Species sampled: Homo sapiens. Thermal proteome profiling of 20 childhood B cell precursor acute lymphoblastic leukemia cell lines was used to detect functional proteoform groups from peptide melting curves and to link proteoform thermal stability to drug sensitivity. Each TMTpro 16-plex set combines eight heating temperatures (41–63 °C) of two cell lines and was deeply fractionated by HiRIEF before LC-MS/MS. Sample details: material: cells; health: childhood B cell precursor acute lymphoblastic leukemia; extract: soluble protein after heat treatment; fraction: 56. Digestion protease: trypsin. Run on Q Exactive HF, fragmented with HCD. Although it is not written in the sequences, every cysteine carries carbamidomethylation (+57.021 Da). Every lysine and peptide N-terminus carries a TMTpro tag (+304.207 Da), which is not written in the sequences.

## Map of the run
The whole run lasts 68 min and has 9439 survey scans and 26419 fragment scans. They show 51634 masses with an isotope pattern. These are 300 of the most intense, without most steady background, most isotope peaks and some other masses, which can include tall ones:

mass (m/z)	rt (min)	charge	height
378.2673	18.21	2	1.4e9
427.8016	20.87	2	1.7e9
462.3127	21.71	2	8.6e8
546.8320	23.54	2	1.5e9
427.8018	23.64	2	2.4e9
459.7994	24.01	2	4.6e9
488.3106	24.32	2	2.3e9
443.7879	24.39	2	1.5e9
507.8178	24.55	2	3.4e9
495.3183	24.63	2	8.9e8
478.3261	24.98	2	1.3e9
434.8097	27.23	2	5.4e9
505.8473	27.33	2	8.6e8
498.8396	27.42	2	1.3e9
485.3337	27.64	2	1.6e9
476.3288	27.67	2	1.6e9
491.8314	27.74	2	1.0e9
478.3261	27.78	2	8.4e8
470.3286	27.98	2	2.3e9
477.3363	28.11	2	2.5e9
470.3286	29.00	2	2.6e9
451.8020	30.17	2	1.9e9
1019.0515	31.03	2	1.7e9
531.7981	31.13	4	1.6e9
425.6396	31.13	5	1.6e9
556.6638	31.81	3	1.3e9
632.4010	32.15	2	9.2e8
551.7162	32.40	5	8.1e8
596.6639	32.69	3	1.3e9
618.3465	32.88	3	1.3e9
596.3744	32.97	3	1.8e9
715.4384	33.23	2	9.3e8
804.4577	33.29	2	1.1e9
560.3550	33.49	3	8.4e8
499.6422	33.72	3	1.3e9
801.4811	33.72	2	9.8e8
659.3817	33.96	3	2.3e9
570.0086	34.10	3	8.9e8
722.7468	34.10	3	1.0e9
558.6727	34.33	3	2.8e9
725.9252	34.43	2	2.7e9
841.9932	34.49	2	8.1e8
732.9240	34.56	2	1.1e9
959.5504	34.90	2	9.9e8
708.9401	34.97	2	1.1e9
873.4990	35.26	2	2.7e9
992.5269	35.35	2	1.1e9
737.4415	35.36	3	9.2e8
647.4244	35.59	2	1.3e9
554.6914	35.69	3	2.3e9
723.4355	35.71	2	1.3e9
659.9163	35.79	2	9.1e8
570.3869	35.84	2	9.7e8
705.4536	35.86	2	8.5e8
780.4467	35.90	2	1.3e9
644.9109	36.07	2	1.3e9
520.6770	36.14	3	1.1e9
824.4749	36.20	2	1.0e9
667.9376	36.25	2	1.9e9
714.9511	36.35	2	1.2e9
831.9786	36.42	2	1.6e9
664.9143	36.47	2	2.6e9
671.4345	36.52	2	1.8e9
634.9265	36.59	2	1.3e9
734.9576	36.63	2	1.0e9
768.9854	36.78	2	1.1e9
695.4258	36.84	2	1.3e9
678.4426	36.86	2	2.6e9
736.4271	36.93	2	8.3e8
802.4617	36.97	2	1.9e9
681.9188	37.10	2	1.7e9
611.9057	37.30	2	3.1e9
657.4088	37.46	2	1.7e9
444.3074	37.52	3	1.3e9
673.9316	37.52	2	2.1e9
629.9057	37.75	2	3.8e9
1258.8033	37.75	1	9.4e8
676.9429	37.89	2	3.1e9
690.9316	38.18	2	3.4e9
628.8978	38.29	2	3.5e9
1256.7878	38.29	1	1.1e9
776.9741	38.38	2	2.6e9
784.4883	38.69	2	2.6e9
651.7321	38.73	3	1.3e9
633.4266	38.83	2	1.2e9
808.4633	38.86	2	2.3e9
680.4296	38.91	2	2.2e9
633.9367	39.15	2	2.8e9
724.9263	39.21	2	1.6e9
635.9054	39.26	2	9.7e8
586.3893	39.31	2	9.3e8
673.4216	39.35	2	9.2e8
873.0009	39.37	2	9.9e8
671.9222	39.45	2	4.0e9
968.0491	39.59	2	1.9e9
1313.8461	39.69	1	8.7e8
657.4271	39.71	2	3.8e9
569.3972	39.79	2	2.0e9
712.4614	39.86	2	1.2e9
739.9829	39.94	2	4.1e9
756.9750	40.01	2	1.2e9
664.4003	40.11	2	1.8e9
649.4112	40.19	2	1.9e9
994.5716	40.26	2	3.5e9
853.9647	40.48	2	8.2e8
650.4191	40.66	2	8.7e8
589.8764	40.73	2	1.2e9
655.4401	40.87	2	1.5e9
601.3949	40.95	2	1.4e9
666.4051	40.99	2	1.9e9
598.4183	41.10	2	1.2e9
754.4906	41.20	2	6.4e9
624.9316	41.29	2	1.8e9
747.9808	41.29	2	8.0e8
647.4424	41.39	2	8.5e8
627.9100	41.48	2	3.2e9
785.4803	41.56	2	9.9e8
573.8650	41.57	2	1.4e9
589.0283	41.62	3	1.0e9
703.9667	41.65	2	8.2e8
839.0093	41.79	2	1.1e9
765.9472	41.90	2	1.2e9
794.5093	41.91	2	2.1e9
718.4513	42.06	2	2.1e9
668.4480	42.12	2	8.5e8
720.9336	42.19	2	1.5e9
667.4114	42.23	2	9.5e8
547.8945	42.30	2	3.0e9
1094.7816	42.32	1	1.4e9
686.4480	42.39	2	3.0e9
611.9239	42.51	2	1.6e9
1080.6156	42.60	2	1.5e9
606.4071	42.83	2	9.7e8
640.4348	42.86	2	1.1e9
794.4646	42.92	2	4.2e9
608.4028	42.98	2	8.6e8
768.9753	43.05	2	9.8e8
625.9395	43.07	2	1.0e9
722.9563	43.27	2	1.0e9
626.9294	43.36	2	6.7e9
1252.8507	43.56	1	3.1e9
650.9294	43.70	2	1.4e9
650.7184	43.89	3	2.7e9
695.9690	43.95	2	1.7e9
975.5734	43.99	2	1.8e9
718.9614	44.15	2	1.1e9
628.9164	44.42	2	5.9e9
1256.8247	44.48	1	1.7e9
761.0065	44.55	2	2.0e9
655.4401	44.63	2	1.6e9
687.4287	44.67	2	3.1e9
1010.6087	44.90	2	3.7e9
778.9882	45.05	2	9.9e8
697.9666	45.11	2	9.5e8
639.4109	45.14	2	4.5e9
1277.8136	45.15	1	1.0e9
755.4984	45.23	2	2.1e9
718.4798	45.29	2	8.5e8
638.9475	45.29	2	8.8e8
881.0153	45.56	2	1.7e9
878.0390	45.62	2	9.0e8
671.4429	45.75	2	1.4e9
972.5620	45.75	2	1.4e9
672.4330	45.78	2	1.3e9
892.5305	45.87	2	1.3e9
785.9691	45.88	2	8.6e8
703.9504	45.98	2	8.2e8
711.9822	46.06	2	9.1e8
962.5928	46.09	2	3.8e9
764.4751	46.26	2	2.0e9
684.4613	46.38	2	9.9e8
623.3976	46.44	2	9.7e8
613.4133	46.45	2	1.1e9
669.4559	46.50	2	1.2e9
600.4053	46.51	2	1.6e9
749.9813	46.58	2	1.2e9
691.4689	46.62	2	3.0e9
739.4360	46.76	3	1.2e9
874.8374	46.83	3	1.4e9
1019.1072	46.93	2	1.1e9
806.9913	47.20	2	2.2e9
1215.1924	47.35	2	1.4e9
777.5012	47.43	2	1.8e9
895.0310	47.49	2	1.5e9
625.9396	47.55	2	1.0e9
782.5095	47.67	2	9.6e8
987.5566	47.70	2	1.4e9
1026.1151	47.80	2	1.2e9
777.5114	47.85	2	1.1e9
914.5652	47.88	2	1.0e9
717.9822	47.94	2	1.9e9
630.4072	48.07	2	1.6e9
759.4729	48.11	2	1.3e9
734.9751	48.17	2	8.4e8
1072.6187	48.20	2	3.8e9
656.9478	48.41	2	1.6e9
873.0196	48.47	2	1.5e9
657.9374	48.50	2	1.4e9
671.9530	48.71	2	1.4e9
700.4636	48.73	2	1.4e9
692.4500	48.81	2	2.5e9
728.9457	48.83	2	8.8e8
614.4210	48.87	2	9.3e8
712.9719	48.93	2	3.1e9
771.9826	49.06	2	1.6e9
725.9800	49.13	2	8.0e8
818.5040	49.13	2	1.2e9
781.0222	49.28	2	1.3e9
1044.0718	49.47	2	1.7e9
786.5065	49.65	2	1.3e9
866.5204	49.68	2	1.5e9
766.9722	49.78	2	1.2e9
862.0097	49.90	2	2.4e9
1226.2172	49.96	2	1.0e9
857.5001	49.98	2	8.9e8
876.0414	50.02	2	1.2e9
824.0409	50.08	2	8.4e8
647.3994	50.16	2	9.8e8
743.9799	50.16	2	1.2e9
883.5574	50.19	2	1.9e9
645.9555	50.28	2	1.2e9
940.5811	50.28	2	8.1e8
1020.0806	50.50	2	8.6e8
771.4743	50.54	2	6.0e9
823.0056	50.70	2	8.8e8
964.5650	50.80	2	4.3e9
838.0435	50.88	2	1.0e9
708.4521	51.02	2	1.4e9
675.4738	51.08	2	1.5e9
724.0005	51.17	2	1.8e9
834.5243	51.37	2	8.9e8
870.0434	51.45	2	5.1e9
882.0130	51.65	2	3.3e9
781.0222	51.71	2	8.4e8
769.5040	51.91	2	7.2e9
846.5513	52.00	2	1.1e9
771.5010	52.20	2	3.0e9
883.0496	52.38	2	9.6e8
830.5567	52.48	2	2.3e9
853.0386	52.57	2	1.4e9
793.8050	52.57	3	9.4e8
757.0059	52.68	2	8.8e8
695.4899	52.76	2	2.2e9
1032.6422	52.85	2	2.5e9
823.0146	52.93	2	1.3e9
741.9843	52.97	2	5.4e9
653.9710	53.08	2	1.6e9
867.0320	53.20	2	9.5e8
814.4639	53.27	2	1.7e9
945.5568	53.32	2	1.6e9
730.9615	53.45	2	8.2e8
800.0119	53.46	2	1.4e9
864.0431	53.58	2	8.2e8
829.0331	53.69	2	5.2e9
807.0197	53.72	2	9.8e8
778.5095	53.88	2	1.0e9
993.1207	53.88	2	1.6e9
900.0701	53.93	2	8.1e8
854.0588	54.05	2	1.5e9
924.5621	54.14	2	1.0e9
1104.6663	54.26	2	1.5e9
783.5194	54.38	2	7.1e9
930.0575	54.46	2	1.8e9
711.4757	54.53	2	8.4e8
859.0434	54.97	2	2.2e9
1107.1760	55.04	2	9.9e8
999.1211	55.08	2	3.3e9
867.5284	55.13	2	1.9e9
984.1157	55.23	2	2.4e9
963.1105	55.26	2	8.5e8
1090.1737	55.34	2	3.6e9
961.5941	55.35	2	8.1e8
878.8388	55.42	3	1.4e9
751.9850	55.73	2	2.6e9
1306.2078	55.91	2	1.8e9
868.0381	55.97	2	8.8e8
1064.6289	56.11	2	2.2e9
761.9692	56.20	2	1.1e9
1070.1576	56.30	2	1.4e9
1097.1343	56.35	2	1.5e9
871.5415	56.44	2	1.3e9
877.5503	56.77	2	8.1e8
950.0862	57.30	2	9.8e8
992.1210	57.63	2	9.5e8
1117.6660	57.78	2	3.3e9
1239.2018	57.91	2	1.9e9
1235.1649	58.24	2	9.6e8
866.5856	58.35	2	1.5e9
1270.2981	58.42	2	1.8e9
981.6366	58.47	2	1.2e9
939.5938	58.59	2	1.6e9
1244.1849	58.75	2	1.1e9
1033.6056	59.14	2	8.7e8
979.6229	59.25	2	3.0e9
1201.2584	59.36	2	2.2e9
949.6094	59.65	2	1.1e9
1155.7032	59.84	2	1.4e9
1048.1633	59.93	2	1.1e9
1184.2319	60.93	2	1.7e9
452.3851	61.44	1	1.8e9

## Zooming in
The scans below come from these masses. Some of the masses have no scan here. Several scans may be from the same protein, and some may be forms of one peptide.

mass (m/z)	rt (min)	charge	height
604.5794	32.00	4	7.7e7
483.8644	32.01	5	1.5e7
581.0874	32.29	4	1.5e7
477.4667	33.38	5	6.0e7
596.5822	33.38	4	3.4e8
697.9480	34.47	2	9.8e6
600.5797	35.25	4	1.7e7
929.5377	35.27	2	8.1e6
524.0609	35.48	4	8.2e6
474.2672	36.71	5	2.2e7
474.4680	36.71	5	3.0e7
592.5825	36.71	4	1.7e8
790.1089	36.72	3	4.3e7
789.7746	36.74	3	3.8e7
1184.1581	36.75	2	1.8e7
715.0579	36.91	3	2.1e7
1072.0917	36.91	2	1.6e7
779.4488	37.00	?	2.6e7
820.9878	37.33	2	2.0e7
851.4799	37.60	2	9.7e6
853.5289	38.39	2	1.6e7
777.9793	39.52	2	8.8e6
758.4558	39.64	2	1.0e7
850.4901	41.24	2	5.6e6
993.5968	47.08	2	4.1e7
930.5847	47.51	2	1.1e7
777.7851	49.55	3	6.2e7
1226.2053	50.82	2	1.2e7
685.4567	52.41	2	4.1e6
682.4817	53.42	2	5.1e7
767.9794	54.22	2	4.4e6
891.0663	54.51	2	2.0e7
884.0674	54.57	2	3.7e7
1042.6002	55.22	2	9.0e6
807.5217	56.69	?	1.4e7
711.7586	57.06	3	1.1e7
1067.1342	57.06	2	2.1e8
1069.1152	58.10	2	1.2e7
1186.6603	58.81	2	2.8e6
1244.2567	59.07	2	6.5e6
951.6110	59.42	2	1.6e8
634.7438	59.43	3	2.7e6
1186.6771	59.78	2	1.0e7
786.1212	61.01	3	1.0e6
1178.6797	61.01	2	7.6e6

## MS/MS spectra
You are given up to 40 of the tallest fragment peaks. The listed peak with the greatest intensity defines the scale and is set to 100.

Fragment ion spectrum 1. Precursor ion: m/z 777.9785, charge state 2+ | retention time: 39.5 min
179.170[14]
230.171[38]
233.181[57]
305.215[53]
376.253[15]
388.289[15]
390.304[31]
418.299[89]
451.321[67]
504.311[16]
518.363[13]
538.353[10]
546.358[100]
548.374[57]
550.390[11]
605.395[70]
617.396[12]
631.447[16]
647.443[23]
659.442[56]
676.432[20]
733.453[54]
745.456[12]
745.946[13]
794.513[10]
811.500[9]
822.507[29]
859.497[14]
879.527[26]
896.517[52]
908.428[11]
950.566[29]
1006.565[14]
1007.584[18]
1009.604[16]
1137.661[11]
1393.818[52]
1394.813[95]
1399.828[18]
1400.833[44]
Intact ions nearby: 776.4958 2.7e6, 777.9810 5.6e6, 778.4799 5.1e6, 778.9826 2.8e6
Match: LQIYGAGPK (high)
Protein: Lysine-specific demethylase 5C (KDM5C, P41229)
What each peak is:
451.321 y1
548.374 y2
605.395 y3
676.432 y4
733.453 y5
896.517 y6
1009.604 y7
1137.661 y8
418.299 b1
546.358 b2
659.442 b3
822.507 b4
879.527 b5
950.566 b6
1007.584 b7
390.304 a1
518.363 a2
631.447 a3
794.513 a4
305.215 whole tag

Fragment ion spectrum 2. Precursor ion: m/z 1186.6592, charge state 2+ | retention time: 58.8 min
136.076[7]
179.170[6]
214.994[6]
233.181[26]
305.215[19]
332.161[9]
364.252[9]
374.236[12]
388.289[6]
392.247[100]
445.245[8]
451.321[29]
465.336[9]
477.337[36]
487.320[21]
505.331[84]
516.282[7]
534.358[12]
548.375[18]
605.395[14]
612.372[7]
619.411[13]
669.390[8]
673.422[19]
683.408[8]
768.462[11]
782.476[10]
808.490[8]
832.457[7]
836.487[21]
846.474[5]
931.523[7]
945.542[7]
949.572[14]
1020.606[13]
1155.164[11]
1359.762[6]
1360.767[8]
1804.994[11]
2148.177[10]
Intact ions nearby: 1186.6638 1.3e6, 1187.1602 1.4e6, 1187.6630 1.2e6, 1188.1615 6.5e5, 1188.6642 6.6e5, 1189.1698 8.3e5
Match: SIPAYLAE(+14.02)TLYYAM(+15.99)K (medium)
Protein: Annexin A5 (ANXA5, P08758), if the peptide is right
What each peak is:
451.321 y1
669.390 y3
832.457 y4
392.247 b1
505.331 b2
673.422 b4
836.487 b5
949.572 b6
1020.606 b7
534.358 y2-CH4SO
605.395 y3-CH4SO
768.462 y4-CH4SO
931.523 y5-CH4SO
487.320 b2-H2O
364.252 a1
477.337 a2
808.490 a5
332.161 int. PAY
445.245 int. IPAY
516.282 int. PAYLA
136.076 immonium Y
305.215 whole tag

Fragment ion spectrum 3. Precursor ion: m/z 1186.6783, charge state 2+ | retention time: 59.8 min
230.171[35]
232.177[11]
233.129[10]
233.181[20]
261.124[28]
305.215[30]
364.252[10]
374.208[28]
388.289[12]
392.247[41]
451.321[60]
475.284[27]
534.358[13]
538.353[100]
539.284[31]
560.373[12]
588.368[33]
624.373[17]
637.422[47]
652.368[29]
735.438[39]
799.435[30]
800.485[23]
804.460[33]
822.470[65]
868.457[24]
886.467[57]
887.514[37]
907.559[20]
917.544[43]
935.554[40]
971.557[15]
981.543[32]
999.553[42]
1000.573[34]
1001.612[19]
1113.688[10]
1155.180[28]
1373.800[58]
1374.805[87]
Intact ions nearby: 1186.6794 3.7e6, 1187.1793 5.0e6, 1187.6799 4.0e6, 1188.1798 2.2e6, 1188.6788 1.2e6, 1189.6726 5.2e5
Match: SM(+15.99)IFSIPYIISYVSK (high)
Protein: Oxaloacetate tautomerase FAHD1, mitochondrial (FAHD1, Q6P587)
What each peak is:
451.321 y1
538.353 y2
637.422 y3
800.485 y4
887.514 y5
1113.688 y7
1373.800 y9
917.544 y13++
392.247 b1
539.284 b2
652.368 b3
799.435 b4
886.467 b5
999.553 b6
735.438 y10-NH3++
475.284 b2-CH4SO
588.368 b3-CH4SO
822.470 b5-CH4SO
868.457 b5-H2O
935.554 b6-CH4SO
981.543 b6-H2O
364.252 a1
624.373 a3
971.557 a6
233.129 int. PY-CO
261.124 int. PY
374.208 int. IPY
305.215 whole tag
1374.805 y9 13C

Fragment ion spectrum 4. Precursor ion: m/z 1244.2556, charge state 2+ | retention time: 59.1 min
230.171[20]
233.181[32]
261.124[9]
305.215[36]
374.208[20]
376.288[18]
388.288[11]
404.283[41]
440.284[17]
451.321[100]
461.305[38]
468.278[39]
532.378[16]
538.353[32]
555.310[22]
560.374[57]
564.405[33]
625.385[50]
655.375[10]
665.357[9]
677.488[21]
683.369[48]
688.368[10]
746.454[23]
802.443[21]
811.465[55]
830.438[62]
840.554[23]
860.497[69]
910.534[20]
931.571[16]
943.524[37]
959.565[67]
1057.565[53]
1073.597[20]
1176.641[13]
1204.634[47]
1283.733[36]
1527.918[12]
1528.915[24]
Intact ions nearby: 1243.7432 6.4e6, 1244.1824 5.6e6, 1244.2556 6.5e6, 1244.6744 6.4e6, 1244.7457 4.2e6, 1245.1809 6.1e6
Match: VGVWNVPYISNIYLIK isolated at M+1 (fairly high)
Protein: Procollagen-lysine,2-oxoglutarate 5-dioxygenase 1 (PLOD1, Q02809)
What each peak is:
451.321 y1
564.405 y2
677.488 y3
840.554 y4
1527.918 y10
404.283 b1
461.305 b2
560.374 b3
746.454 b4
860.497 b5
959.565 b6
376.288 a1
532.378 a3
931.571 a6
261.124 int. PY
374.208 int. PYI
688.368 int. PYISNI
305.215 whole tag
1528.915 y10 13C

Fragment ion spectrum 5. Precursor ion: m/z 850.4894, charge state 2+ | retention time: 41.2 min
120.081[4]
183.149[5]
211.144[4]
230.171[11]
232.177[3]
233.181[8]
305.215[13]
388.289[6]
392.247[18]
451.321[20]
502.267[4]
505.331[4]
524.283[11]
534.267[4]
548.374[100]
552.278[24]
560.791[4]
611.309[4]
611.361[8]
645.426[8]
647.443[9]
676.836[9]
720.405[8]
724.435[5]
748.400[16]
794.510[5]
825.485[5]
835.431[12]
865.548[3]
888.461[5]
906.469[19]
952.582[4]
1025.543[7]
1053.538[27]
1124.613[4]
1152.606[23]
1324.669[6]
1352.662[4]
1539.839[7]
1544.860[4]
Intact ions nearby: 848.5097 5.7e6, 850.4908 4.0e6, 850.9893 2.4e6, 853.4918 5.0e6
Match: SCPVSAFVPK (high)
Protein: Oxaloacetate tautomerase FAHD1, mitochondrial (FAHD1, Q6P587)
What each peak is:
451.321 y1
548.374 y2
647.443 y3
794.510 y4
865.548 y5
952.582 y6
392.247 b1
552.278 b2
748.400 b4
835.431 b5
906.469 b6
1053.538 b7
1152.606 b8
534.267 b2-H2O
888.461 b6-H2O
524.283 a2
720.405 a4
1025.543 a7
1124.613 a8
502.267 int. PVSAF
120.081 immonium F
305.215 whole tag

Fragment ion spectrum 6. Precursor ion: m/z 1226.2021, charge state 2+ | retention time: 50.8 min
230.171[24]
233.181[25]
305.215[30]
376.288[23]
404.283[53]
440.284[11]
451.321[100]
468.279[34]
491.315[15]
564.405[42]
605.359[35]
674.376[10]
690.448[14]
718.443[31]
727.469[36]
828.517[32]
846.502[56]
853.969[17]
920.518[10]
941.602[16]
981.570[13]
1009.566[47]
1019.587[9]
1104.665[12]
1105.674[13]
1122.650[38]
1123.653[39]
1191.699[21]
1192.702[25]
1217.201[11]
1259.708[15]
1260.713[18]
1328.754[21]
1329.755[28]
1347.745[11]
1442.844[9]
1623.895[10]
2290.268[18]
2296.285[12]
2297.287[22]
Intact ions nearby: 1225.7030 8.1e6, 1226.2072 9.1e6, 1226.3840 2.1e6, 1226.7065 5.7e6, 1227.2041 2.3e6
Match: VSNLQYLHSYLTYIK isolated at M+1 (fairly high)
Protein: Signal recognition particle subunit SRP68 (SRP68, Q9UHB9)
What each peak is:
451.321 y1
564.405 y2
727.469 y3
828.517 y4
941.602 y5
1104.665 y6
1191.699 y7
1328.754 y8
404.283 b1
491.315 b2
605.359 b3
718.443 b4
846.502 b5
1009.566 b6
1122.650 b7
1259.708 b8
376.288 a1
690.448 a4
981.570 a6
1217.201 prec-NH3++
305.215 whole tag
1105.674 y6 13C
1123.653 b7 13C
1192.702 y7 13C
1260.713 b8 13C
1329.755 y8 13C

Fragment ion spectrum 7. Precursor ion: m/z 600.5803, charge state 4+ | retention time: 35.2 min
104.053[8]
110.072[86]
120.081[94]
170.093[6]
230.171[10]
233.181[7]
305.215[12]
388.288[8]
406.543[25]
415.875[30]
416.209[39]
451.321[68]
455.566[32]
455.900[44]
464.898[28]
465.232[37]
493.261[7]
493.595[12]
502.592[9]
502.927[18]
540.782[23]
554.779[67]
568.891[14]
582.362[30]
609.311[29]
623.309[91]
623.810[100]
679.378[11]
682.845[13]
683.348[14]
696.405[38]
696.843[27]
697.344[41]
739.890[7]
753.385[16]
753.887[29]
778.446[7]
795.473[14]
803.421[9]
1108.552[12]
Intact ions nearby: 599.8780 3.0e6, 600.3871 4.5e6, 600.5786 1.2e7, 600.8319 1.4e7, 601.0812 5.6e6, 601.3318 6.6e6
Match: YREW(+31.99)HHFLVVNMK (fairly high)
Protein: Phosphatidylethanolamine-binding protein 1 (PEBP1, P30086)
What each peak is:
451.321 y1
582.362 y2
696.405 y3
795.473 y4
1108.552 b5
554.779 b5++
623.309 b6++
415.875 b6+++
696.843 b7++
464.898 b7+++
753.385 b8++
502.592 b8+++
679.378 y3-NH3
778.446 y4-NH3
104.053 immonium M
110.072 immonium H
120.081 immonium F
305.215 whole tag
416.209 b6+++ 13C
465.232 b7+++ 13C
623.810 b6++ 13C
697.344 b7++ 13C

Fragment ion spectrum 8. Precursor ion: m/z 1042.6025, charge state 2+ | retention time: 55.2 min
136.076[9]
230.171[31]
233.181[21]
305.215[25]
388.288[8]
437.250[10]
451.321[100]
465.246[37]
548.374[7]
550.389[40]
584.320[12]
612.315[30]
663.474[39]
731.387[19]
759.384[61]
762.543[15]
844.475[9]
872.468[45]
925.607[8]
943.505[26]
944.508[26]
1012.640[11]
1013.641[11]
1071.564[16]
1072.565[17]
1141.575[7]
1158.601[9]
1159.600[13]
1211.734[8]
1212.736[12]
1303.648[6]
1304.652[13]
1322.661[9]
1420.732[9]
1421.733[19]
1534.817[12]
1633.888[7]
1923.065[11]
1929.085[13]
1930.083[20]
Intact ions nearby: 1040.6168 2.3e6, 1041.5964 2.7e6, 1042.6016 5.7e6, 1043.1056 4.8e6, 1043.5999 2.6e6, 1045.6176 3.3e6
Match: CFFIAQSYVLVK isolated at M+1 (high)
Protein: Signal recognition particle subunit SRP68 (SRP68, Q9UHB9)
What each peak is:
451.321 y1
550.389 y2
663.474 y3
762.543 y4
925.607 y5
1012.640 y6
1211.734 y8
465.246 b1
612.315 b2
759.384 b3
872.468 b4
943.505 b5
1071.564 b6
1158.601 b7
1420.732 b9
1141.575 b7-NH3
1303.648 b8-H2O
437.250 a1
584.320 a2
731.387 a3
844.475 a4
136.076 immonium Y
305.215 whole tag
944.508 b5 13C
1013.641 y6 13C
1072.565 b6 13C
1159.600 b7 13C
1212.736 y8 13C
1304.652 b8-H2O 13C
1421.733 b9 13C

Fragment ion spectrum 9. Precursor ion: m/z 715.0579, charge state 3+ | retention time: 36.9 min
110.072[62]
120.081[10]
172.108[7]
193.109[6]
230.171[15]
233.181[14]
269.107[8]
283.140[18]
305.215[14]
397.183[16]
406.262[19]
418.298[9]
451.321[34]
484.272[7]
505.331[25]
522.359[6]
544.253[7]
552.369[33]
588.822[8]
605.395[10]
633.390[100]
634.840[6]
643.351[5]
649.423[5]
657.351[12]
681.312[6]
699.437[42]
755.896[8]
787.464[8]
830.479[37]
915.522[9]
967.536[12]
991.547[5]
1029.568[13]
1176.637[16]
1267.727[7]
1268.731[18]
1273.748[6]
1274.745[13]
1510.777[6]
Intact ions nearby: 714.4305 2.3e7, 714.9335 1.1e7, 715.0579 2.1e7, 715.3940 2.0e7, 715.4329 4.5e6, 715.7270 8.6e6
Match: TVQPGQNFHMFTK (high)
Protein: Proteasome subunit alpha type-5 (PSMA5, P28066)
What each peak is:
451.321 y1
552.369 y2
699.437 y3
830.479 y4
967.536 y5
484.272 y5++
1510.777 y10
755.896 y10++
406.262 b1
505.331 b2
633.390 b3
787.464 b5
915.522 b6
1029.568 b7
1176.637 b8
657.351 b9++
605.395 a3
269.107 int. HM
283.140 int. QPG
397.183 int. PGQN
544.253 int. PGQNF
681.312 int. PGQNFH
110.072 immonium H
120.081 immonium F
305.215 whole tag

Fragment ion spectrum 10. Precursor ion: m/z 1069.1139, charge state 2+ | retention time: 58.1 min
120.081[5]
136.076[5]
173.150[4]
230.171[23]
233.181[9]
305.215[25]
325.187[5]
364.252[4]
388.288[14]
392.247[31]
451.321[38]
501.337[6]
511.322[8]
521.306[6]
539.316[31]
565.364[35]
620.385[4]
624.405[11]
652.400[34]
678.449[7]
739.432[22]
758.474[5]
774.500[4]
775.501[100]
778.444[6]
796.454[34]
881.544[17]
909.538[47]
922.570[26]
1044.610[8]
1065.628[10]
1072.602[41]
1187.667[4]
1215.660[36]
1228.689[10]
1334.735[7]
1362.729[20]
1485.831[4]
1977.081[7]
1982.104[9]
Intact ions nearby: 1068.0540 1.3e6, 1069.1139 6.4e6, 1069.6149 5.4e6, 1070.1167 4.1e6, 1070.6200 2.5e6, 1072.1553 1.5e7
Match: SFLSGLYE(+14.02)FPLNK (fairly high)
Protein: tRNA (adenine(58)-N(1))-methyltransferase non-catalytic subunit TRM6 (TRMT6, Q9UJA5)
What each peak is:
451.321 y1
565.364 y2
678.449 y3
775.501 y4
922.570 y5
1065.628 y6
1228.689 y7
1485.831 y10
392.247 b1
539.316 b2
652.400 b3
739.432 b4
796.454 b5
909.538 b6
1072.602 b7
1215.660 b8
1362.729 b9
758.474 y4-NH3
521.306 b2-H2O
778.444 b5-H2O
364.252 a1
511.322 a2
624.405 a3
881.544 a6
1044.610 a7
1187.667 a8
1334.735 a9
325.187 int. PLN
120.081 immonium F
136.076 immonium Y
305.215 whole tag

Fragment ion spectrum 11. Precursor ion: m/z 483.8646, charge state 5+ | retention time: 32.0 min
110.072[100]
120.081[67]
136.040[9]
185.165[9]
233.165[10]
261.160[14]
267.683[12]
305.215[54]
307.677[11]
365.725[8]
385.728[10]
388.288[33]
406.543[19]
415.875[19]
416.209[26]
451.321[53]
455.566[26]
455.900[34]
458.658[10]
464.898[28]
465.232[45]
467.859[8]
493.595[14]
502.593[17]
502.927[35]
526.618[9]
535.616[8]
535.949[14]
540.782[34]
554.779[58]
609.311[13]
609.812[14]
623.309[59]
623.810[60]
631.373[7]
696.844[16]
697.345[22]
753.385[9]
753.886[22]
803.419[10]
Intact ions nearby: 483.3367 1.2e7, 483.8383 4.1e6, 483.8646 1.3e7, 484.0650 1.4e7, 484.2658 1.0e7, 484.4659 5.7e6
Compared with scan 7, the neutral mass is about 15.99 Da heavier. Shared peaks include scan 7's b5++, b6++, b6+++, b7++, b7+++, b8++, b8+++ and y1.
Match: YREW(+31.99)HHFLVVNM(+15.99)K (fairly high)
Protein: Phosphatidylethanolamine-binding protein 1 (PEBP1, P30086)
What each peak is:
451.321 y1
554.779 b5++
623.309 b6++
415.875 b6+++
696.844 b7++
464.898 b7+++
753.385 b8++
502.593 b8+++
535.616 b9+++
233.165 int. FL-CO
261.160 int. FL
110.072 immonium H
120.081 immonium F
305.215 whole tag
416.209 b6+++ 13C
465.232 b7+++ 13C
535.949 b9+++ 13C
623.810 b6++ 13C
697.345 b7++ 13C

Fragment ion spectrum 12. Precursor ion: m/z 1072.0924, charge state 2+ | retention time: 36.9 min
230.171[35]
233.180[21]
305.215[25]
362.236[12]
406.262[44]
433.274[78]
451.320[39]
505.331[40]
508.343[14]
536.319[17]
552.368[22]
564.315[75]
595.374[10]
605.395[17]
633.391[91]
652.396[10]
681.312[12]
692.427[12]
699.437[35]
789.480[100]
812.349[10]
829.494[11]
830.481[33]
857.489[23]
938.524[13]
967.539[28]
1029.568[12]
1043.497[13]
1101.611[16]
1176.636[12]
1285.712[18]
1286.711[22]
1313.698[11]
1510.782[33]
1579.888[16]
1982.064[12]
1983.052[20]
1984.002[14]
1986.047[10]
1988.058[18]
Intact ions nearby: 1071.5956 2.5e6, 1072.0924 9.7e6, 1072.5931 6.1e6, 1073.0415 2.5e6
The same neutral mass as scan 9, in a different charge state and at about the same time. Recurring here: scan 9's b7, b8, y1, y2, y3, y4, y5 and y10.
Match: TVQPGQNFHMFTK (fairly high)
Protein: Proteasome subunit alpha type-5 (PSMA5, P28066)
What each peak is:
451.320 y1
552.368 y2
699.437 y3
830.481 y4
967.539 y5
1510.782 y10
406.262 b1
505.331 b2
633.391 b3
1029.568 b7
1176.636 b8
1313.698 b9
605.395 a3
681.312 int. PGQNFH
305.215 whole tag

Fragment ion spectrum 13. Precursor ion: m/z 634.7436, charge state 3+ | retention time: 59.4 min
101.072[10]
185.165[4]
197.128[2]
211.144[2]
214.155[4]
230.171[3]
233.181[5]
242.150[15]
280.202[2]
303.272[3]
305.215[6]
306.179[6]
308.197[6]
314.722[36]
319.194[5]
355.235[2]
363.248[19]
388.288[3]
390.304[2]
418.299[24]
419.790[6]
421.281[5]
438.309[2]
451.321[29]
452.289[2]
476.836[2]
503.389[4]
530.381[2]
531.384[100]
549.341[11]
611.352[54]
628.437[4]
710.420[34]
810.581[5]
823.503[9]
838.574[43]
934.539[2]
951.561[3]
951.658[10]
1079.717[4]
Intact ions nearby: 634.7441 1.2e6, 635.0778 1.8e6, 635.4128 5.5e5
Match: LLPPLLQIVCK (high)
Protein: Importin-4 (IPO4, Q8TEX9)
What each peak is:
451.321 y1
611.352 y2
306.179 y2++
710.420 y3
823.503 y4
951.561 y5
418.299 b1
531.384 b2
628.437 b3
838.574 b5
951.658 b6
1079.717 b7
934.539 y5-NH3
390.304 a1
503.389 a2
810.581 a5
211.144 int. LP
214.155 int. LQ-CO
242.150 int. LQ
308.197 int. LPP
355.235 int. LLQ
421.281 int. LPPL
452.289 int. PLLQ
549.341 int. PPLLQ
101.072 immonium Q
305.215 whole tag

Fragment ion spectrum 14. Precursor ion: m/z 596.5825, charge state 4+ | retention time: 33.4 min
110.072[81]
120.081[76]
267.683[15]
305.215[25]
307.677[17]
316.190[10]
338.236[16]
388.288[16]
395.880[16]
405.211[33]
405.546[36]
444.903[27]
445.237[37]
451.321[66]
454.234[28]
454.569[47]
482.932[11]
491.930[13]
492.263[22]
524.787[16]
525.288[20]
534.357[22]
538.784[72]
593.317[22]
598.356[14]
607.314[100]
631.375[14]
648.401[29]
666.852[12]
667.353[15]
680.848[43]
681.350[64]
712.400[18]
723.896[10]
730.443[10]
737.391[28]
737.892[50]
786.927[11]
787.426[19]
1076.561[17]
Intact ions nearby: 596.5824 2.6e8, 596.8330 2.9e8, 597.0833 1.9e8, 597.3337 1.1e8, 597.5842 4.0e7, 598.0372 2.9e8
Against scan 11, the neutral mass is about 31.99 Da lighter. Recurring here: that scan's y1. Shifted by that mass, divided by the ion's charge: scan 11's b5++ to 538.784, b6++ to 607.314, b6+++ to 405.211, b7++ to 680.848, b7+++ to 454.234.
Match: YREWHHFLVVNM(+15.99)K (high)
Protein: Phosphatidylethanolamine-binding protein 1 (PEBP1, P30086)
What each peak is:
451.321 y1
598.356 y2
712.400 y3
1076.561 b5
538.784 b5++
607.314 b6++
405.211 b6+++
680.848 b7++
454.234 b7+++
737.391 b8++
491.930 b8+++
786.927 b9++
534.357 y2-CH4SO
648.401 y3-CH4SO
110.072 immonium H
120.081 immonium F
305.215 whole tag
405.546 b6+++ 13C
492.263 b8+++ 13C
681.350 b7++ 13C
737.892 b8++ 13C
787.426 b9++ 13C

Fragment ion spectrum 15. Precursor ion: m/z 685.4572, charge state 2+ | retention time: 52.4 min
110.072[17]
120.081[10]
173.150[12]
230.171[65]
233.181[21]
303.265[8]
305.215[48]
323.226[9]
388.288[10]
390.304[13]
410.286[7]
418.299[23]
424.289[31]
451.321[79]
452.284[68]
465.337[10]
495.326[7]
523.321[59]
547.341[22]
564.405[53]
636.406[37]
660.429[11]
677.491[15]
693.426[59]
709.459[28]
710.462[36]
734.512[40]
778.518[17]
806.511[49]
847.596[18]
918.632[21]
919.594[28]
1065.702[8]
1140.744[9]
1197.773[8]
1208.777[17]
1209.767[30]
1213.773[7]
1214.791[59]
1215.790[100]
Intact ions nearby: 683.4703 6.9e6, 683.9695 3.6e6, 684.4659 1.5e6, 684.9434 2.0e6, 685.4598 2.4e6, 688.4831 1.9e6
Match: FALGILK (high)
Protein: N-alpha-acetyltransferase 35, NatC auxiliary subunit (NAA35, Q5VZE5)
What each peak is:
451.321 y1
564.405 y2
677.491 y3
734.512 y4
847.596 y5
918.632 y6
452.284 b1
523.321 b2
636.406 b3
693.426 b4
806.511 b5
919.594 b6
424.289 a1
495.326 a2
778.518 a5
120.081 immonium F
305.215 whole tag

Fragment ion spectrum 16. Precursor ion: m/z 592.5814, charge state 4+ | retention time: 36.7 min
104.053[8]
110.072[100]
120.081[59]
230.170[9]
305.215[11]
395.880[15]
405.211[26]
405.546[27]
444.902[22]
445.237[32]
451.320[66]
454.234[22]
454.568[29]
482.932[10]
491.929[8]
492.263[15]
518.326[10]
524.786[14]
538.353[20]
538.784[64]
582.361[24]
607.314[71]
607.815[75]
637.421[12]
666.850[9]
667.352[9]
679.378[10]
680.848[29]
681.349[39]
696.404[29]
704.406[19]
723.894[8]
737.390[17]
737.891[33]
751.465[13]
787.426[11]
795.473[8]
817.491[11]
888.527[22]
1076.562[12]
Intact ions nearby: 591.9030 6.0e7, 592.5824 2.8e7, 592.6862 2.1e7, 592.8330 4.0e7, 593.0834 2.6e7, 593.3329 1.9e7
Compared with scan 14, this peptide measures about 16.00 Da lighter. The peaks in common include that scan's b5++, b6++, b6+++, b7++, b7+++, b8++, b8+++ and y1. Shifted by that mass: that scan's y2 to 582.361, y3 to 696.404.
Match: YREWHHFLVVNMK (high)
Protein: Phosphatidylethanolamine-binding protein 1 (PEBP1, P30086)
What each peak is:
451.320 y1
582.361 y2
696.404 y3
795.473 y4
1076.562 b5
538.784 b5++
607.314 b6++
405.211 b6+++
680.848 b7++
454.234 b7+++
737.390 b8++
491.929 b8+++
679.378 y3-NH3
104.053 immonium M
110.072 immonium H
120.081 immonium F
305.215 whole tag
405.546 b6+++ 13C
454.568 b7+++ 13C
607.815 b6++ 13C
681.349 b7++ 13C
Looks chimeric with: VNWLAHNVSK (3+), giving b2 518.326, y2 538.353, y3 637.421, b3 704.406, y4 751.465, b4 817.491, b5 888.527

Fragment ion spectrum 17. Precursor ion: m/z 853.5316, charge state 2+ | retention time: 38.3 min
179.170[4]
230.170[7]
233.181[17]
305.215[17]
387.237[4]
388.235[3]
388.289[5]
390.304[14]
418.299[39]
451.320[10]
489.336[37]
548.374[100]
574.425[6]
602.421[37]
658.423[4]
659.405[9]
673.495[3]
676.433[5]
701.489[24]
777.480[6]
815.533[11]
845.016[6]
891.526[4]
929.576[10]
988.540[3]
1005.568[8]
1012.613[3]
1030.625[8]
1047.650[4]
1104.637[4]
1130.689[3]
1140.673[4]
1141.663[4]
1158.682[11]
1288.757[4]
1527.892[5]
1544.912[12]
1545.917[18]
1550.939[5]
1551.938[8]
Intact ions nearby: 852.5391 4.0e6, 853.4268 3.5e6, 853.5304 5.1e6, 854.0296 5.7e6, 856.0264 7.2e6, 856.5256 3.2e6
Match: LALVNNTQPK (high)
Protein: Superkiller complex protein 3 (SKIC3, Q6PGP7)
What each peak is:
451.320 y1
548.374 y2
676.433 y3
777.480 y4
891.526 y5
1005.568 y6
1104.637 y7
1288.757 y9
418.299 b1
489.336 b2
602.421 b3
701.489 b4
815.533 b5
929.576 b6
1030.625 b7
1158.682 b8
658.423 y3-H2O
659.405 y3-NH3
988.540 y6-NH3
1012.613 b7-H2O
1140.673 b8-H2O
1141.663 b8-NH3
390.304 a1
574.425 a3
673.495 a4
1130.689 a8
845.016 prec-NH3++
305.215 whole tag

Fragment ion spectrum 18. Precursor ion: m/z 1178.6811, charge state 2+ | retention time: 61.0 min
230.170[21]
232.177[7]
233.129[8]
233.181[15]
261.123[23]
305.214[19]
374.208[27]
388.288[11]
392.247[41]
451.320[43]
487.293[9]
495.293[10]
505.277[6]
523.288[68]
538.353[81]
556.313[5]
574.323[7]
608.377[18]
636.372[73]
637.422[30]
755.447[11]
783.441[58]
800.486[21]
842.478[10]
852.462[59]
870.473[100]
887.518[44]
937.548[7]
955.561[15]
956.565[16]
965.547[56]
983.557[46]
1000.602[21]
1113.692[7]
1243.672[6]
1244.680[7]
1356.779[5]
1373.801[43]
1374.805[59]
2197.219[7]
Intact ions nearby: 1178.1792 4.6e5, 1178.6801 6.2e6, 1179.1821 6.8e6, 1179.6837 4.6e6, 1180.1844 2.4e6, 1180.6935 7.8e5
Compared with scan 3, this peptide measures about 15.99 Da lighter. Recurring here: that scan's b1, y1, y2, y3, y4, y5, y7 and y9. Moved by the same mass: scan 3's b2 to 523.288, b3 to 636.372, b4 to 783.441, b5 to 870.473, b6 to 983.557.
Match: SMIFSIPYIISYVSK (high)
Protein: Oxaloacetate tautomerase FAHD1, mitochondrial (FAHD1, Q6P587)
What each peak is:
451.320 y1
538.353 y2
637.422 y3
800.486 y4
887.518 y5
1000.602 y6
1113.692 y7
1373.801 y9
392.247 b1
523.288 b2
636.372 b3
783.441 b4
870.473 b5
983.557 b6
1243.672 b8
505.277 b2-H2O
852.462 b5-H2O
965.547 b6-H2O
495.293 a2
608.377 a3
755.447 a4
842.478 a5
955.561 a6
233.129 int. PY-CO
261.123 int. PY
374.208 int. IPY
487.293 int. IPYI
574.323 int. PYIIS
305.214 whole tag
956.565 a6 13C
1244.680 b8 13C
1374.805 y9 13C

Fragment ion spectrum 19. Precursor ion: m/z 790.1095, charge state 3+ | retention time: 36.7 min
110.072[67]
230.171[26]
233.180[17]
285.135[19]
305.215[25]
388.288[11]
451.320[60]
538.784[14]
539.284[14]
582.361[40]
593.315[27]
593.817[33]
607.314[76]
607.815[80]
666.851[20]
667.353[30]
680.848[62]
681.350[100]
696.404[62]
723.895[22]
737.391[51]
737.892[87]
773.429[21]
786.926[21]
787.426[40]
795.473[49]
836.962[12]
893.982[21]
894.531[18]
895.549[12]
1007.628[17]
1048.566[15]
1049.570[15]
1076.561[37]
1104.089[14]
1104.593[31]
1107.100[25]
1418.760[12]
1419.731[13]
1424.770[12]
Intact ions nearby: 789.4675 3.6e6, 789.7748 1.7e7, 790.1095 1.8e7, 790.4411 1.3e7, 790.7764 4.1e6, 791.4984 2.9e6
Match: YREWHHFLVVNMK isolated at M+1 (high)
Protein: Phosphatidylethanolamine-binding protein 1 (PEBP1, P30086)
What each peak is:
451.320 y1
582.361 y2
696.404 y3
795.473 y4
1007.628 y6
1076.561 b5
538.784 b5++
607.314 b6++
680.848 b7++
737.391 b8++
786.926 b9++
1048.566 a5
285.135 int. HF
110.072 immonium H
305.215 whole tag
539.284 b5++ 13C
607.815 b6++ 13C
681.350 b7++ 13C
737.892 b8++ 13C
787.426 b9++ 13C
1049.570 a5 13C

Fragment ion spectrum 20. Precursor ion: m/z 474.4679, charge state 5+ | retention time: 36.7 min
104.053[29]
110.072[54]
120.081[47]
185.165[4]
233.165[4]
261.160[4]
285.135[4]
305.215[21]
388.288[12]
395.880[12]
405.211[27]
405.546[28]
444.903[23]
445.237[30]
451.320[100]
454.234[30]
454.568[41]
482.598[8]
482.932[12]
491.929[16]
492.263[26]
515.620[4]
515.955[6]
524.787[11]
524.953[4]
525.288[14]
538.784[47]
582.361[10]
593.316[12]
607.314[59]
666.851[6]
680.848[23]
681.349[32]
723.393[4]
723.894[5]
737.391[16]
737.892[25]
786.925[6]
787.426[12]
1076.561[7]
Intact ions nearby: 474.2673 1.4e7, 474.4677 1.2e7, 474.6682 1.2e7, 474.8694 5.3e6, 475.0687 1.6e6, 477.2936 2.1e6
Match: YREWHHFLVVNMK isolated at M+1 (high)
Protein: Phosphatidylethanolamine-binding protein 1 (PEBP1, P30086)
What each peak is:
451.320 y1
582.361 y2
1076.561 b5
538.784 b5++
607.314 b6++
405.211 b6+++
680.848 b7++
454.234 b7+++
737.391 b8++
491.929 b8+++
786.925 b9++
524.953 b9+++
233.165 int. FL-CO
261.160 int. FL
285.135 int. HF
104.053 immonium M
110.072 immonium H
120.081 immonium F
305.215 whole tag
405.546 b6+++ 13C
454.568 b7+++ 13C
492.263 b8+++ 13C
525.288 b9+++ 13C
681.349 b7++ 13C
737.892 b8++ 13C
787.426 b9++ 13C

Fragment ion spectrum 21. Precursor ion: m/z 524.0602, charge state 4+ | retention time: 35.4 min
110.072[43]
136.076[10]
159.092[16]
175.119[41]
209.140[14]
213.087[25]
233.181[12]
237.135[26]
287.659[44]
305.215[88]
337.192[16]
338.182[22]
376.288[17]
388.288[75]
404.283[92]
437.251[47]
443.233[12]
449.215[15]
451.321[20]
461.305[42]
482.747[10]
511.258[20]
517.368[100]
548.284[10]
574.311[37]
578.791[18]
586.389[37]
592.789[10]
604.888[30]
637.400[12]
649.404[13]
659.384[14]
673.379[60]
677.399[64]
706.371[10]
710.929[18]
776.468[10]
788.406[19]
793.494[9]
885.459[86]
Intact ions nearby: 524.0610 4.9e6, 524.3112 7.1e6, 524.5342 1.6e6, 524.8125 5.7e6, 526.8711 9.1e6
Match: VLCVKPDVHVYR (high)
Protein: Adaptin ear-binding coat-associated protein 2 (NECAP2, Q9NVZ3)
What each peak is:
175.119 y1
338.182 y2
437.251 y3
574.311 y4
287.659 y4++
673.379 y5
337.192 y5++
788.406 y6
885.459 y7
443.233 y7++
659.384 y8++
404.283 b1
517.368 b2
677.399 b3
776.468 b4
604.888 b5++
710.929 b7++
376.288 a1
649.404 a3
209.140 int. VH-CO
213.087 int. PD
237.135 int. VH
449.215 int. PDVH
548.284 int. PDVHV
110.072 immonium H
136.076 immonium Y
305.215 whole tag

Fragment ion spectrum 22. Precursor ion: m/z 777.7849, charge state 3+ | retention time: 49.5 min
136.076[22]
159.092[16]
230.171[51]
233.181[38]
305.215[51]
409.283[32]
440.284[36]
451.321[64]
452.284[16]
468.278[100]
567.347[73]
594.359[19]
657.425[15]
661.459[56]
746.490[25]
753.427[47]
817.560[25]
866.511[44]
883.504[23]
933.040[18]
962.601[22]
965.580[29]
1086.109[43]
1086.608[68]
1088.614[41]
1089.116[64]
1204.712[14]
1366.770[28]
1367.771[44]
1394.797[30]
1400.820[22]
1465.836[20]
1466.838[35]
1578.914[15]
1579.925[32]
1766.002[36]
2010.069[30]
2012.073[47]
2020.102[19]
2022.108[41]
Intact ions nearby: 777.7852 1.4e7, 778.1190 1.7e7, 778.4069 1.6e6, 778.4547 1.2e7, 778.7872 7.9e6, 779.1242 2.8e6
Match: YVWLVYE(+14.02)QDRPLK (low) / YVWLVYEQD(+14.02)RPLK (very low)
The site of the modification is ambiguous.
Protein: Phosphatidylethanolamine-binding protein 1 (PEBP1, P30086)
What each peak is, assuming the first:
451.321 y1
661.459 y3
817.560 y4
409.283 y4++
1366.770 y8
1465.836 y9
1578.914 y10
468.278 b1
567.347 b2
753.427 b3
866.511 b4
965.580 b5
440.284 a1
136.076 immonium Y
159.092 immonium W
305.215 whole tag
1367.771 y8 13C
1466.838 y9 13C

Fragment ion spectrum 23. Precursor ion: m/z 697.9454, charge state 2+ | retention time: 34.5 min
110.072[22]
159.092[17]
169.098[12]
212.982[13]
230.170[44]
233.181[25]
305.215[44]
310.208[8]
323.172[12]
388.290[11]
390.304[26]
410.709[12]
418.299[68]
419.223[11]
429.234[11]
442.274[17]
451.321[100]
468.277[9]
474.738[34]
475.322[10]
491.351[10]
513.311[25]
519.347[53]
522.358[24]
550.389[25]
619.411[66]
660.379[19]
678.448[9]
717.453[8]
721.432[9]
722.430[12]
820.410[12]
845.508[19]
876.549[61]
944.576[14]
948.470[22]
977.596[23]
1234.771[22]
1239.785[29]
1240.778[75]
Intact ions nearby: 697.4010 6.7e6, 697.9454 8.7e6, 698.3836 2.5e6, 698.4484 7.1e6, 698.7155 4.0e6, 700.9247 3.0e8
Match: LTPTQVK (fairly high)
Protein: Phosphatidylethanolamine-binding protein 1 (PEBP1, P30086) (or a close relative)
What each peak is:
451.321 y1
550.389 y2
678.448 y3
876.549 y5
977.596 y6
418.299 b1
519.347 b2
717.453 b4
845.508 b5
944.576 b6
390.304 a1
491.351 a2
305.215 whole tag

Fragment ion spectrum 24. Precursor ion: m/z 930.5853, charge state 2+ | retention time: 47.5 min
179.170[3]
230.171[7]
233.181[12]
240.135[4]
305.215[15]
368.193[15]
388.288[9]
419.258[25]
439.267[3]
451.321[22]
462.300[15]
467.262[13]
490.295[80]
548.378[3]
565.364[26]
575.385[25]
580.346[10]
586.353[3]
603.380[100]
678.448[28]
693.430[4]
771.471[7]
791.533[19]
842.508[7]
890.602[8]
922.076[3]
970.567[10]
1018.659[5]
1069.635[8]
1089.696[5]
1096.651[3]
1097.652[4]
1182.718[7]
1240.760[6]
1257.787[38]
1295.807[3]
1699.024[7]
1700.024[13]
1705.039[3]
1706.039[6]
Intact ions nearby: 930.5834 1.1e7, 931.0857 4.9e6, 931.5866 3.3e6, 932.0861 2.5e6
Match: NAIPAAQVILNK (high)
Protein: Superkiller complex protein 3 (SKIC3, Q6PGP7)
What each peak is:
451.321 y1
565.364 y2
678.448 y3
791.533 y4
890.602 y5
1018.659 y6
1089.696 y7
1257.787 y9
419.258 b1
490.295 b2
603.380 b3
771.471 b5
842.508 b6
970.567 b7
1069.635 b8
1182.718 b9
1295.807 b10
1240.760 y9-NH3
586.353 b3-NH3
462.300 a2
575.385 a3
922.076 prec-NH3++
240.135 int. PAA
368.193 int. PAAQ
467.262 int. PAAQV
580.346 int. PAAQVI
305.215 whole tag

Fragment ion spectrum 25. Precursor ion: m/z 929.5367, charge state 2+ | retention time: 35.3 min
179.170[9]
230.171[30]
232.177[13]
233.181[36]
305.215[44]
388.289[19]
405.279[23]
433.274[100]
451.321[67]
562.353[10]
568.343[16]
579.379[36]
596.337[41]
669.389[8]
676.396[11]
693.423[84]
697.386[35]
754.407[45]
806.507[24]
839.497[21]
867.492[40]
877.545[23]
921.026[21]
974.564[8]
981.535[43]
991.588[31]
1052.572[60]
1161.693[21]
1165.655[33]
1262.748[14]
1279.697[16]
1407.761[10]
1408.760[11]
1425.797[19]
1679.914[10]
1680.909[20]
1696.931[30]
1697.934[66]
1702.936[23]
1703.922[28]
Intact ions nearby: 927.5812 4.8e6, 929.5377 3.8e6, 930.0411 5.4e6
Match: QYTGINAINQK (high)
Protein: Actin-related protein 3B (ACTR3B, Q9P1U1) (or a close relative)
What each peak is:
451.321 y1
579.379 y2
693.423 y3
806.507 y4
877.545 y5
991.588 y6
1161.693 y8
1262.748 y9
1425.797 y10
433.274 b1
596.337 b2
697.386 b3
754.407 b4
867.492 b5
981.535 b6
1052.572 b7
1165.655 b8
1279.697 b9
1407.761 b10
562.353 y2-NH3
676.396 y3-NH3
974.564 y6-NH3
405.279 a1
568.343 a2
669.389 a3
839.497 a5
921.026 prec-NH3++
305.215 whole tag
1408.760 b10 13C

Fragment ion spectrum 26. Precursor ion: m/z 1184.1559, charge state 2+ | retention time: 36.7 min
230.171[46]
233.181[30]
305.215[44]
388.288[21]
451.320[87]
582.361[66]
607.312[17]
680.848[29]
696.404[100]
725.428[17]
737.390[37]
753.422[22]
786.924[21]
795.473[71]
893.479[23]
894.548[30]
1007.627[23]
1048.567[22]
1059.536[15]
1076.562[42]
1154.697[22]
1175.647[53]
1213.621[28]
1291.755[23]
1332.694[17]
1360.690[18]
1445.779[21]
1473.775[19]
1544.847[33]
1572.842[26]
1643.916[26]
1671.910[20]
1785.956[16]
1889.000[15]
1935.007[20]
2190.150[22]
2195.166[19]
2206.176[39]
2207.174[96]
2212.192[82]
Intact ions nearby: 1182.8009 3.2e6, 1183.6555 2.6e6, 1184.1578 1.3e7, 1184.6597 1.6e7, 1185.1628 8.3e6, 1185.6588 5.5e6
Same neutral mass as scan 16, in a different charge state and at about the same time. The peaks in common include that scan's b5, b6++, b7++, b8++, y1, y2, y3 and y4.
Match: YREWHHFLVVNMK (high)
Protein: Phosphatidylethanolamine-binding protein 1 (PEBP1, P30086)
What each peak is:
451.320 y1
582.361 y2
696.404 y3
795.473 y4
894.548 y5
1007.627 y6
1154.697 y7
1291.755 y8
753.422 b3
1076.562 b5
1213.621 b6
607.312 b6++
1360.690 b7
680.848 b7++
1473.775 b8
737.390 b8++
1572.842 b9
786.924 b9++
1671.910 b10
1785.956 b11
893.479 b11++
1059.536 b5-NH3
725.428 a3
1048.567 a5
1332.694 a7
1445.779 a8
1544.847 a9
1643.916 a10
1175.647 prec-NH3++
305.215 whole tag

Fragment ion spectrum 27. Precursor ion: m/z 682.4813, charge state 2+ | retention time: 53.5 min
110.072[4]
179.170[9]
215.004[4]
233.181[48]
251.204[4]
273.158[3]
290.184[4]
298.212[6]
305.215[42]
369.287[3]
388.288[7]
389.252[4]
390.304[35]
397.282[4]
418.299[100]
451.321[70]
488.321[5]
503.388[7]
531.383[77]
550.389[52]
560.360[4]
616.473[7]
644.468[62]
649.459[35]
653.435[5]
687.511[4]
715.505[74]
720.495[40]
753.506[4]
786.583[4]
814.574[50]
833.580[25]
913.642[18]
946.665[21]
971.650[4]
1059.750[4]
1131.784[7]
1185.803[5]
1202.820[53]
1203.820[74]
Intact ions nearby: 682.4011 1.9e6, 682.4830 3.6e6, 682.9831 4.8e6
Match: LLLAVVK (high)
Protein: Annexin A5 (ANXA5, P08758)
What each peak is:
451.321 y1
550.389 y2
649.459 y3
720.495 y4
833.580 y5
946.665 y6
418.299 b1
531.383 b2
644.468 b3
715.505 b4
814.574 b5
913.642 b6
390.304 a1
503.388 a2
616.473 a3
687.511 a4
786.583 a5
298.212 int. LLA
397.282 int. LLAV
305.215 whole tag

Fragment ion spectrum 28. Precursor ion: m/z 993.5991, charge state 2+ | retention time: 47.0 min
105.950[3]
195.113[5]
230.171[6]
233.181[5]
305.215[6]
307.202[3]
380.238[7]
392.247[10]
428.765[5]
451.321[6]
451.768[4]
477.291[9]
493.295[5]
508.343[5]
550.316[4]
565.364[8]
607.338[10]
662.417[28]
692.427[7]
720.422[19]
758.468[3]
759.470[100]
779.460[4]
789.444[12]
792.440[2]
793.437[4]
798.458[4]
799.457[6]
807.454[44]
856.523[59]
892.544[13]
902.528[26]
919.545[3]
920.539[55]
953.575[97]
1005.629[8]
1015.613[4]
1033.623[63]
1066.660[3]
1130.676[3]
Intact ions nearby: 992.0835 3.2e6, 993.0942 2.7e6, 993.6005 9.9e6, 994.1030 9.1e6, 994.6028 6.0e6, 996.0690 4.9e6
Match: STGGLSLLPPPPGGK (high)
Protein: Adaptin ear-binding coat-associated protein 2 (NECAP2, Q9NVZ3)
What each peak is:
451.321 y1
508.343 y2
565.364 y3
662.417 y4
759.470 y5
856.523 y6
953.575 y7
477.291 y7++
1066.660 y8
392.247 b1
493.295 b2
550.316 b3
607.338 b4
720.422 b5
807.454 b6
920.539 b7
1033.623 b8
1130.676 b9
789.444 b6-H2O
902.528 b7-H2O
1015.613 b8-H2O
692.427 a5
779.460 a6
892.544 a7
1005.629 a8
195.113 int. PP
305.215 whole tag

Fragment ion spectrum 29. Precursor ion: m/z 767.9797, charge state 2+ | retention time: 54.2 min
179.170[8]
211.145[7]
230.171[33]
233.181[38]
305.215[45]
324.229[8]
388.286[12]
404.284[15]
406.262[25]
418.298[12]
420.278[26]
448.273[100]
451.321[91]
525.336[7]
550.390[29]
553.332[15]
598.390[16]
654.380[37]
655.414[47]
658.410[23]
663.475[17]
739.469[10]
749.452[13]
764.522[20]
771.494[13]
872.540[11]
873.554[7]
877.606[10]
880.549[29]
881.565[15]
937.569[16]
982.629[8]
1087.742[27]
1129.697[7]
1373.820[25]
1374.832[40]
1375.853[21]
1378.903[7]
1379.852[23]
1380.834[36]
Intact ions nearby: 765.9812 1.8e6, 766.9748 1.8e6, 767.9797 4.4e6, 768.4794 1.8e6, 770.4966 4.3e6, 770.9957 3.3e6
Match: TFTLLGFK (high)
Protein: Unconventional myosin-Vc (MYO5C, Q9NQX4)
What each peak is:
451.321 y1
598.390 y2
655.414 y3
982.629 y6
1129.697 y7
406.262 b1
553.332 b2
654.380 b3
880.549 b5
937.569 b6
749.452 b4-H2O
525.336 a2
305.215 whole tag

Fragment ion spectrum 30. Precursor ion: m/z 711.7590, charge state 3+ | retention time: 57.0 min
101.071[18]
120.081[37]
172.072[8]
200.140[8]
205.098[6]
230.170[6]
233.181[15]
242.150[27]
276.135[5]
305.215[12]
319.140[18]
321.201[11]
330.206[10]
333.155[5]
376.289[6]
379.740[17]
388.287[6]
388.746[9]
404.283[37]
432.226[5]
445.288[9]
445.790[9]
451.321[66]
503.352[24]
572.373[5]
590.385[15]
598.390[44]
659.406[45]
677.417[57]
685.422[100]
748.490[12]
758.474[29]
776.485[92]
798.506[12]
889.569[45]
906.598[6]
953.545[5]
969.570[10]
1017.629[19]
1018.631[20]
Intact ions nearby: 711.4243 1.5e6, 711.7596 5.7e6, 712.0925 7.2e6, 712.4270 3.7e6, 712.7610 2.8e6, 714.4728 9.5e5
Match: VVSSVLQFGNISFK (high)
Protein: Myosin-10 (MYH10, P35580)
What each peak is:
451.321 y1
598.390 y2
685.422 y3
798.506 y4
969.570 y6
404.283 b1
503.352 b2
590.385 b3
677.417 b4
776.485 b5
889.569 b6
1017.629 b7
572.373 b3-H2O
659.406 b4-H2O
758.474 b5-H2O
376.289 a1
748.490 a5
172.072 int. GN
205.098 int. FG
242.150 int. LQ
276.135 int. QF
319.140 int. FGN
333.155 int. QFG
432.226 int. FGNI
101.071 immonium Q
120.081 immonium F
305.215 whole tag
1018.631 b7 13C

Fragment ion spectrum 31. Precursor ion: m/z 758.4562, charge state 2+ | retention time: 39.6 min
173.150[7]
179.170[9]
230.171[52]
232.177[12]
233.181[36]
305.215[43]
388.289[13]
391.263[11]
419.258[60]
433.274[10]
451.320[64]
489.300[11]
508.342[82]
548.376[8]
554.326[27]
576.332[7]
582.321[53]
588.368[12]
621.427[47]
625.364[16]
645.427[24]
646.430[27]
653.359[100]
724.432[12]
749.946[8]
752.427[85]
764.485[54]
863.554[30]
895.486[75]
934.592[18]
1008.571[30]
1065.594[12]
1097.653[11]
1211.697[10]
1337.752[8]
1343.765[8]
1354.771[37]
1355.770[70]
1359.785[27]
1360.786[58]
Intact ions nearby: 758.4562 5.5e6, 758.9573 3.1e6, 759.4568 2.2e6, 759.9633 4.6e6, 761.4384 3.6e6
Match: no reliable match

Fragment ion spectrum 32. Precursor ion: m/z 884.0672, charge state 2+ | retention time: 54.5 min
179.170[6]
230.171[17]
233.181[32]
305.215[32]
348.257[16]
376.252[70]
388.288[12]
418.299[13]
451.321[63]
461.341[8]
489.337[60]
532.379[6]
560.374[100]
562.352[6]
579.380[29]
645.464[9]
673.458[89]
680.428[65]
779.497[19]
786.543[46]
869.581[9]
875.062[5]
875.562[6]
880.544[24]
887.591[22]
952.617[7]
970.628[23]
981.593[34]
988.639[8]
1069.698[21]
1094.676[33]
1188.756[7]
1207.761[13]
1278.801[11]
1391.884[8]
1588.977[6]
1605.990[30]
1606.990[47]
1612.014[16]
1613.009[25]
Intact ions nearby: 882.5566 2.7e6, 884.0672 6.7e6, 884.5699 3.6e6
Match: ALAILTTVTQK (high)
Protein: Superkiller complex protein 3 (SKIC3, Q6PGP7)
What each peak is:
451.321 y1
579.380 y2
680.428 y3
779.497 y4
880.544 y5
981.593 y6
1094.676 y7
1207.761 y8
1278.801 y9
1391.884 y10
376.252 b1
489.337 b2
560.374 b3
673.458 b4
786.543 b5
887.591 b6
988.639 b7
1188.756 b9
562.352 y2-NH3
869.581 b6-H2O
970.628 b7-H2O
1069.698 b8-H2O
348.257 a1
461.341 a2
532.379 a3
645.464 a4
875.062 prec-H2O++
875.562 prec-NH3++
305.215 whole tag

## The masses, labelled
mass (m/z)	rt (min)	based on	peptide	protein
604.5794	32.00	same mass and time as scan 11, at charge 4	YREW(+31.99)HHFLVVNM(+15.99)K	PEBP1
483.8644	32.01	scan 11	YREW(+31.99)HHFLVVNM(+15.99)K	PEBP1
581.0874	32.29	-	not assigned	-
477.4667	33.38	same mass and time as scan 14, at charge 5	YREWHHFLVVNM(+15.99)K	PEBP1
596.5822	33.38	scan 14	YREWHHFLVVNM(+15.99)K	PEBP1
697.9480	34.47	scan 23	LTPTQVK	PEBP1 (or a close relative)
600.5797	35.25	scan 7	YREW(+31.99)HHFLVVNMK	PEBP1
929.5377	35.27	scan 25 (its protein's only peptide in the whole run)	QYTGINAINQK	ACTR3B (or a close relative) (rests on one peptide)
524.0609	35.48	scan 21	VLCVKPDVHVYR	NECAP2
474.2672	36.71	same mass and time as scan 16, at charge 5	YREWHHFLVVNMK	PEBP1
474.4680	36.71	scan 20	YREWHHFLVVNMK isolated at M+1	PEBP1
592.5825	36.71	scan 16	YREWHHFLVVNMK	PEBP1
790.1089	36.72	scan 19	YREWHHFLVVNMK isolated at M+1	PEBP1
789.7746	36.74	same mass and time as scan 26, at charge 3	YREWHHFLVVNMK	PEBP1
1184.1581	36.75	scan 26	YREWHHFLVVNMK	PEBP1
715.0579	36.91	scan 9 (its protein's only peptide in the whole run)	TVQPGQNFHMFTK	PSMA5 (rests on one peptide)
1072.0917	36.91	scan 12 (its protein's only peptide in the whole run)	TVQPGQNFHMFTK	PSMA5 (rests on one peptide)
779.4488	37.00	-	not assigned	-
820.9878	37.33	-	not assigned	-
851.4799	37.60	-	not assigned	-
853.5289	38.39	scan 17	LALVNNTQPK	SKIC3
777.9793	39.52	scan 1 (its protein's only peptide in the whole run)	LQIYGAGPK	KDM5C (rests on one peptide)
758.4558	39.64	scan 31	not assigned	-
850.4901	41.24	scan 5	SCPVSAFVPK	FAHD1
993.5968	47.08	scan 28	STGGLSLLPPPPGGK	NECAP2
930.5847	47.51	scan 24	NAIPAAQVILNK	SKIC3
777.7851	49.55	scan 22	YVWLVYE(+14.02)QDRPLK (site uncertain)	PEBP1
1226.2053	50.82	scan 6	VSNLQYLHSYLTYIK isolated at M+1	SRP68
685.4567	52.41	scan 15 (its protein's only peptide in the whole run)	FALGILK	NAA35 (rests on one peptide)
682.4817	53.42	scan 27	LLLAVVK	ANXA5
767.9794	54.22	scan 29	TFTLLGFK	MYO5C
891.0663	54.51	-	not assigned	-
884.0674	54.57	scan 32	ALAILTTVTQK	SKIC3
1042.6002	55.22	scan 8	CFFIAQSYVLVK isolated at M+1	SRP68
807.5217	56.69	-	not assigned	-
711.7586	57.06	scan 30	VVSSVLQFGNISFK	MYH10
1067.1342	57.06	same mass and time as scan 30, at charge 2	VVSSVLQFGNISFK	MYH10
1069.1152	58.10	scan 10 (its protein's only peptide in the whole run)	SFLSGLYE(+14.02)FPLNK	TRMT6 (rests on one peptide)
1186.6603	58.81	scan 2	SIPAYLAE(+14.02)TLYYAM(+15.99)K (uncertain)	ANXA5, if the peptide is right
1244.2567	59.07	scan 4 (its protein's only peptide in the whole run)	VGVWNVPYISNIYLIK isolated at M+1	PLOD1 (rests on one peptide)
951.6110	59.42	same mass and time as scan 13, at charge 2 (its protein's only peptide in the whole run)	LLPPLLQIVCK	IPO4 (rests on one peptide)
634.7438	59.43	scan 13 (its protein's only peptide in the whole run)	LLPPLLQIVCK	IPO4 (rests on one peptide)
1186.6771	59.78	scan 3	SM(+15.99)IFSIPYIISYVSK	FAHD1
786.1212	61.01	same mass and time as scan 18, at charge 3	SMIFSIPYIISYVSK	FAHD1
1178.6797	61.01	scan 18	SMIFSIPYIISYVSK	FAHD1

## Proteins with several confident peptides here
- Scans 3, 5 and 18: 2 peptides of Oxaloacetate tautomerase FAHD1, mitochondrial (FAHD1, Q6P587). These scans cover residues 125-134 and 161-175 of its 221 residues.
- Scans 6 and 8: 2 peptides of Signal recognition particle subunit SRP68 (SRP68, Q9UHB9). These scans cover residues 373-387 and 466-477 of its 627 residues.
- Scans 7, 11, 14, 16, 19, 20, 22, 23 and 26: 3 peptides of Phosphatidylethanolamine-binding protein 1 (PEBP1, P30086). These scans cover residues 41-47, 81-93 and 120-132 of its 187 residues. 1 of the peptides could also come from a close relative.
- Scans 17, 24 and 32: 3 peptides of Superkiller complex protein 3 (SKIC3, Q6PGP7). These scans cover residues 547-557, 960-971 and 1286-1295 of its 1564 residues.
- Scans 21 and 28: 2 peptides of Adaptin ear-binding coat-associated protein 2 (NECAP2, Q9NVZ3). These scans cover residues 9-20 and 181-195 of its 263 residues.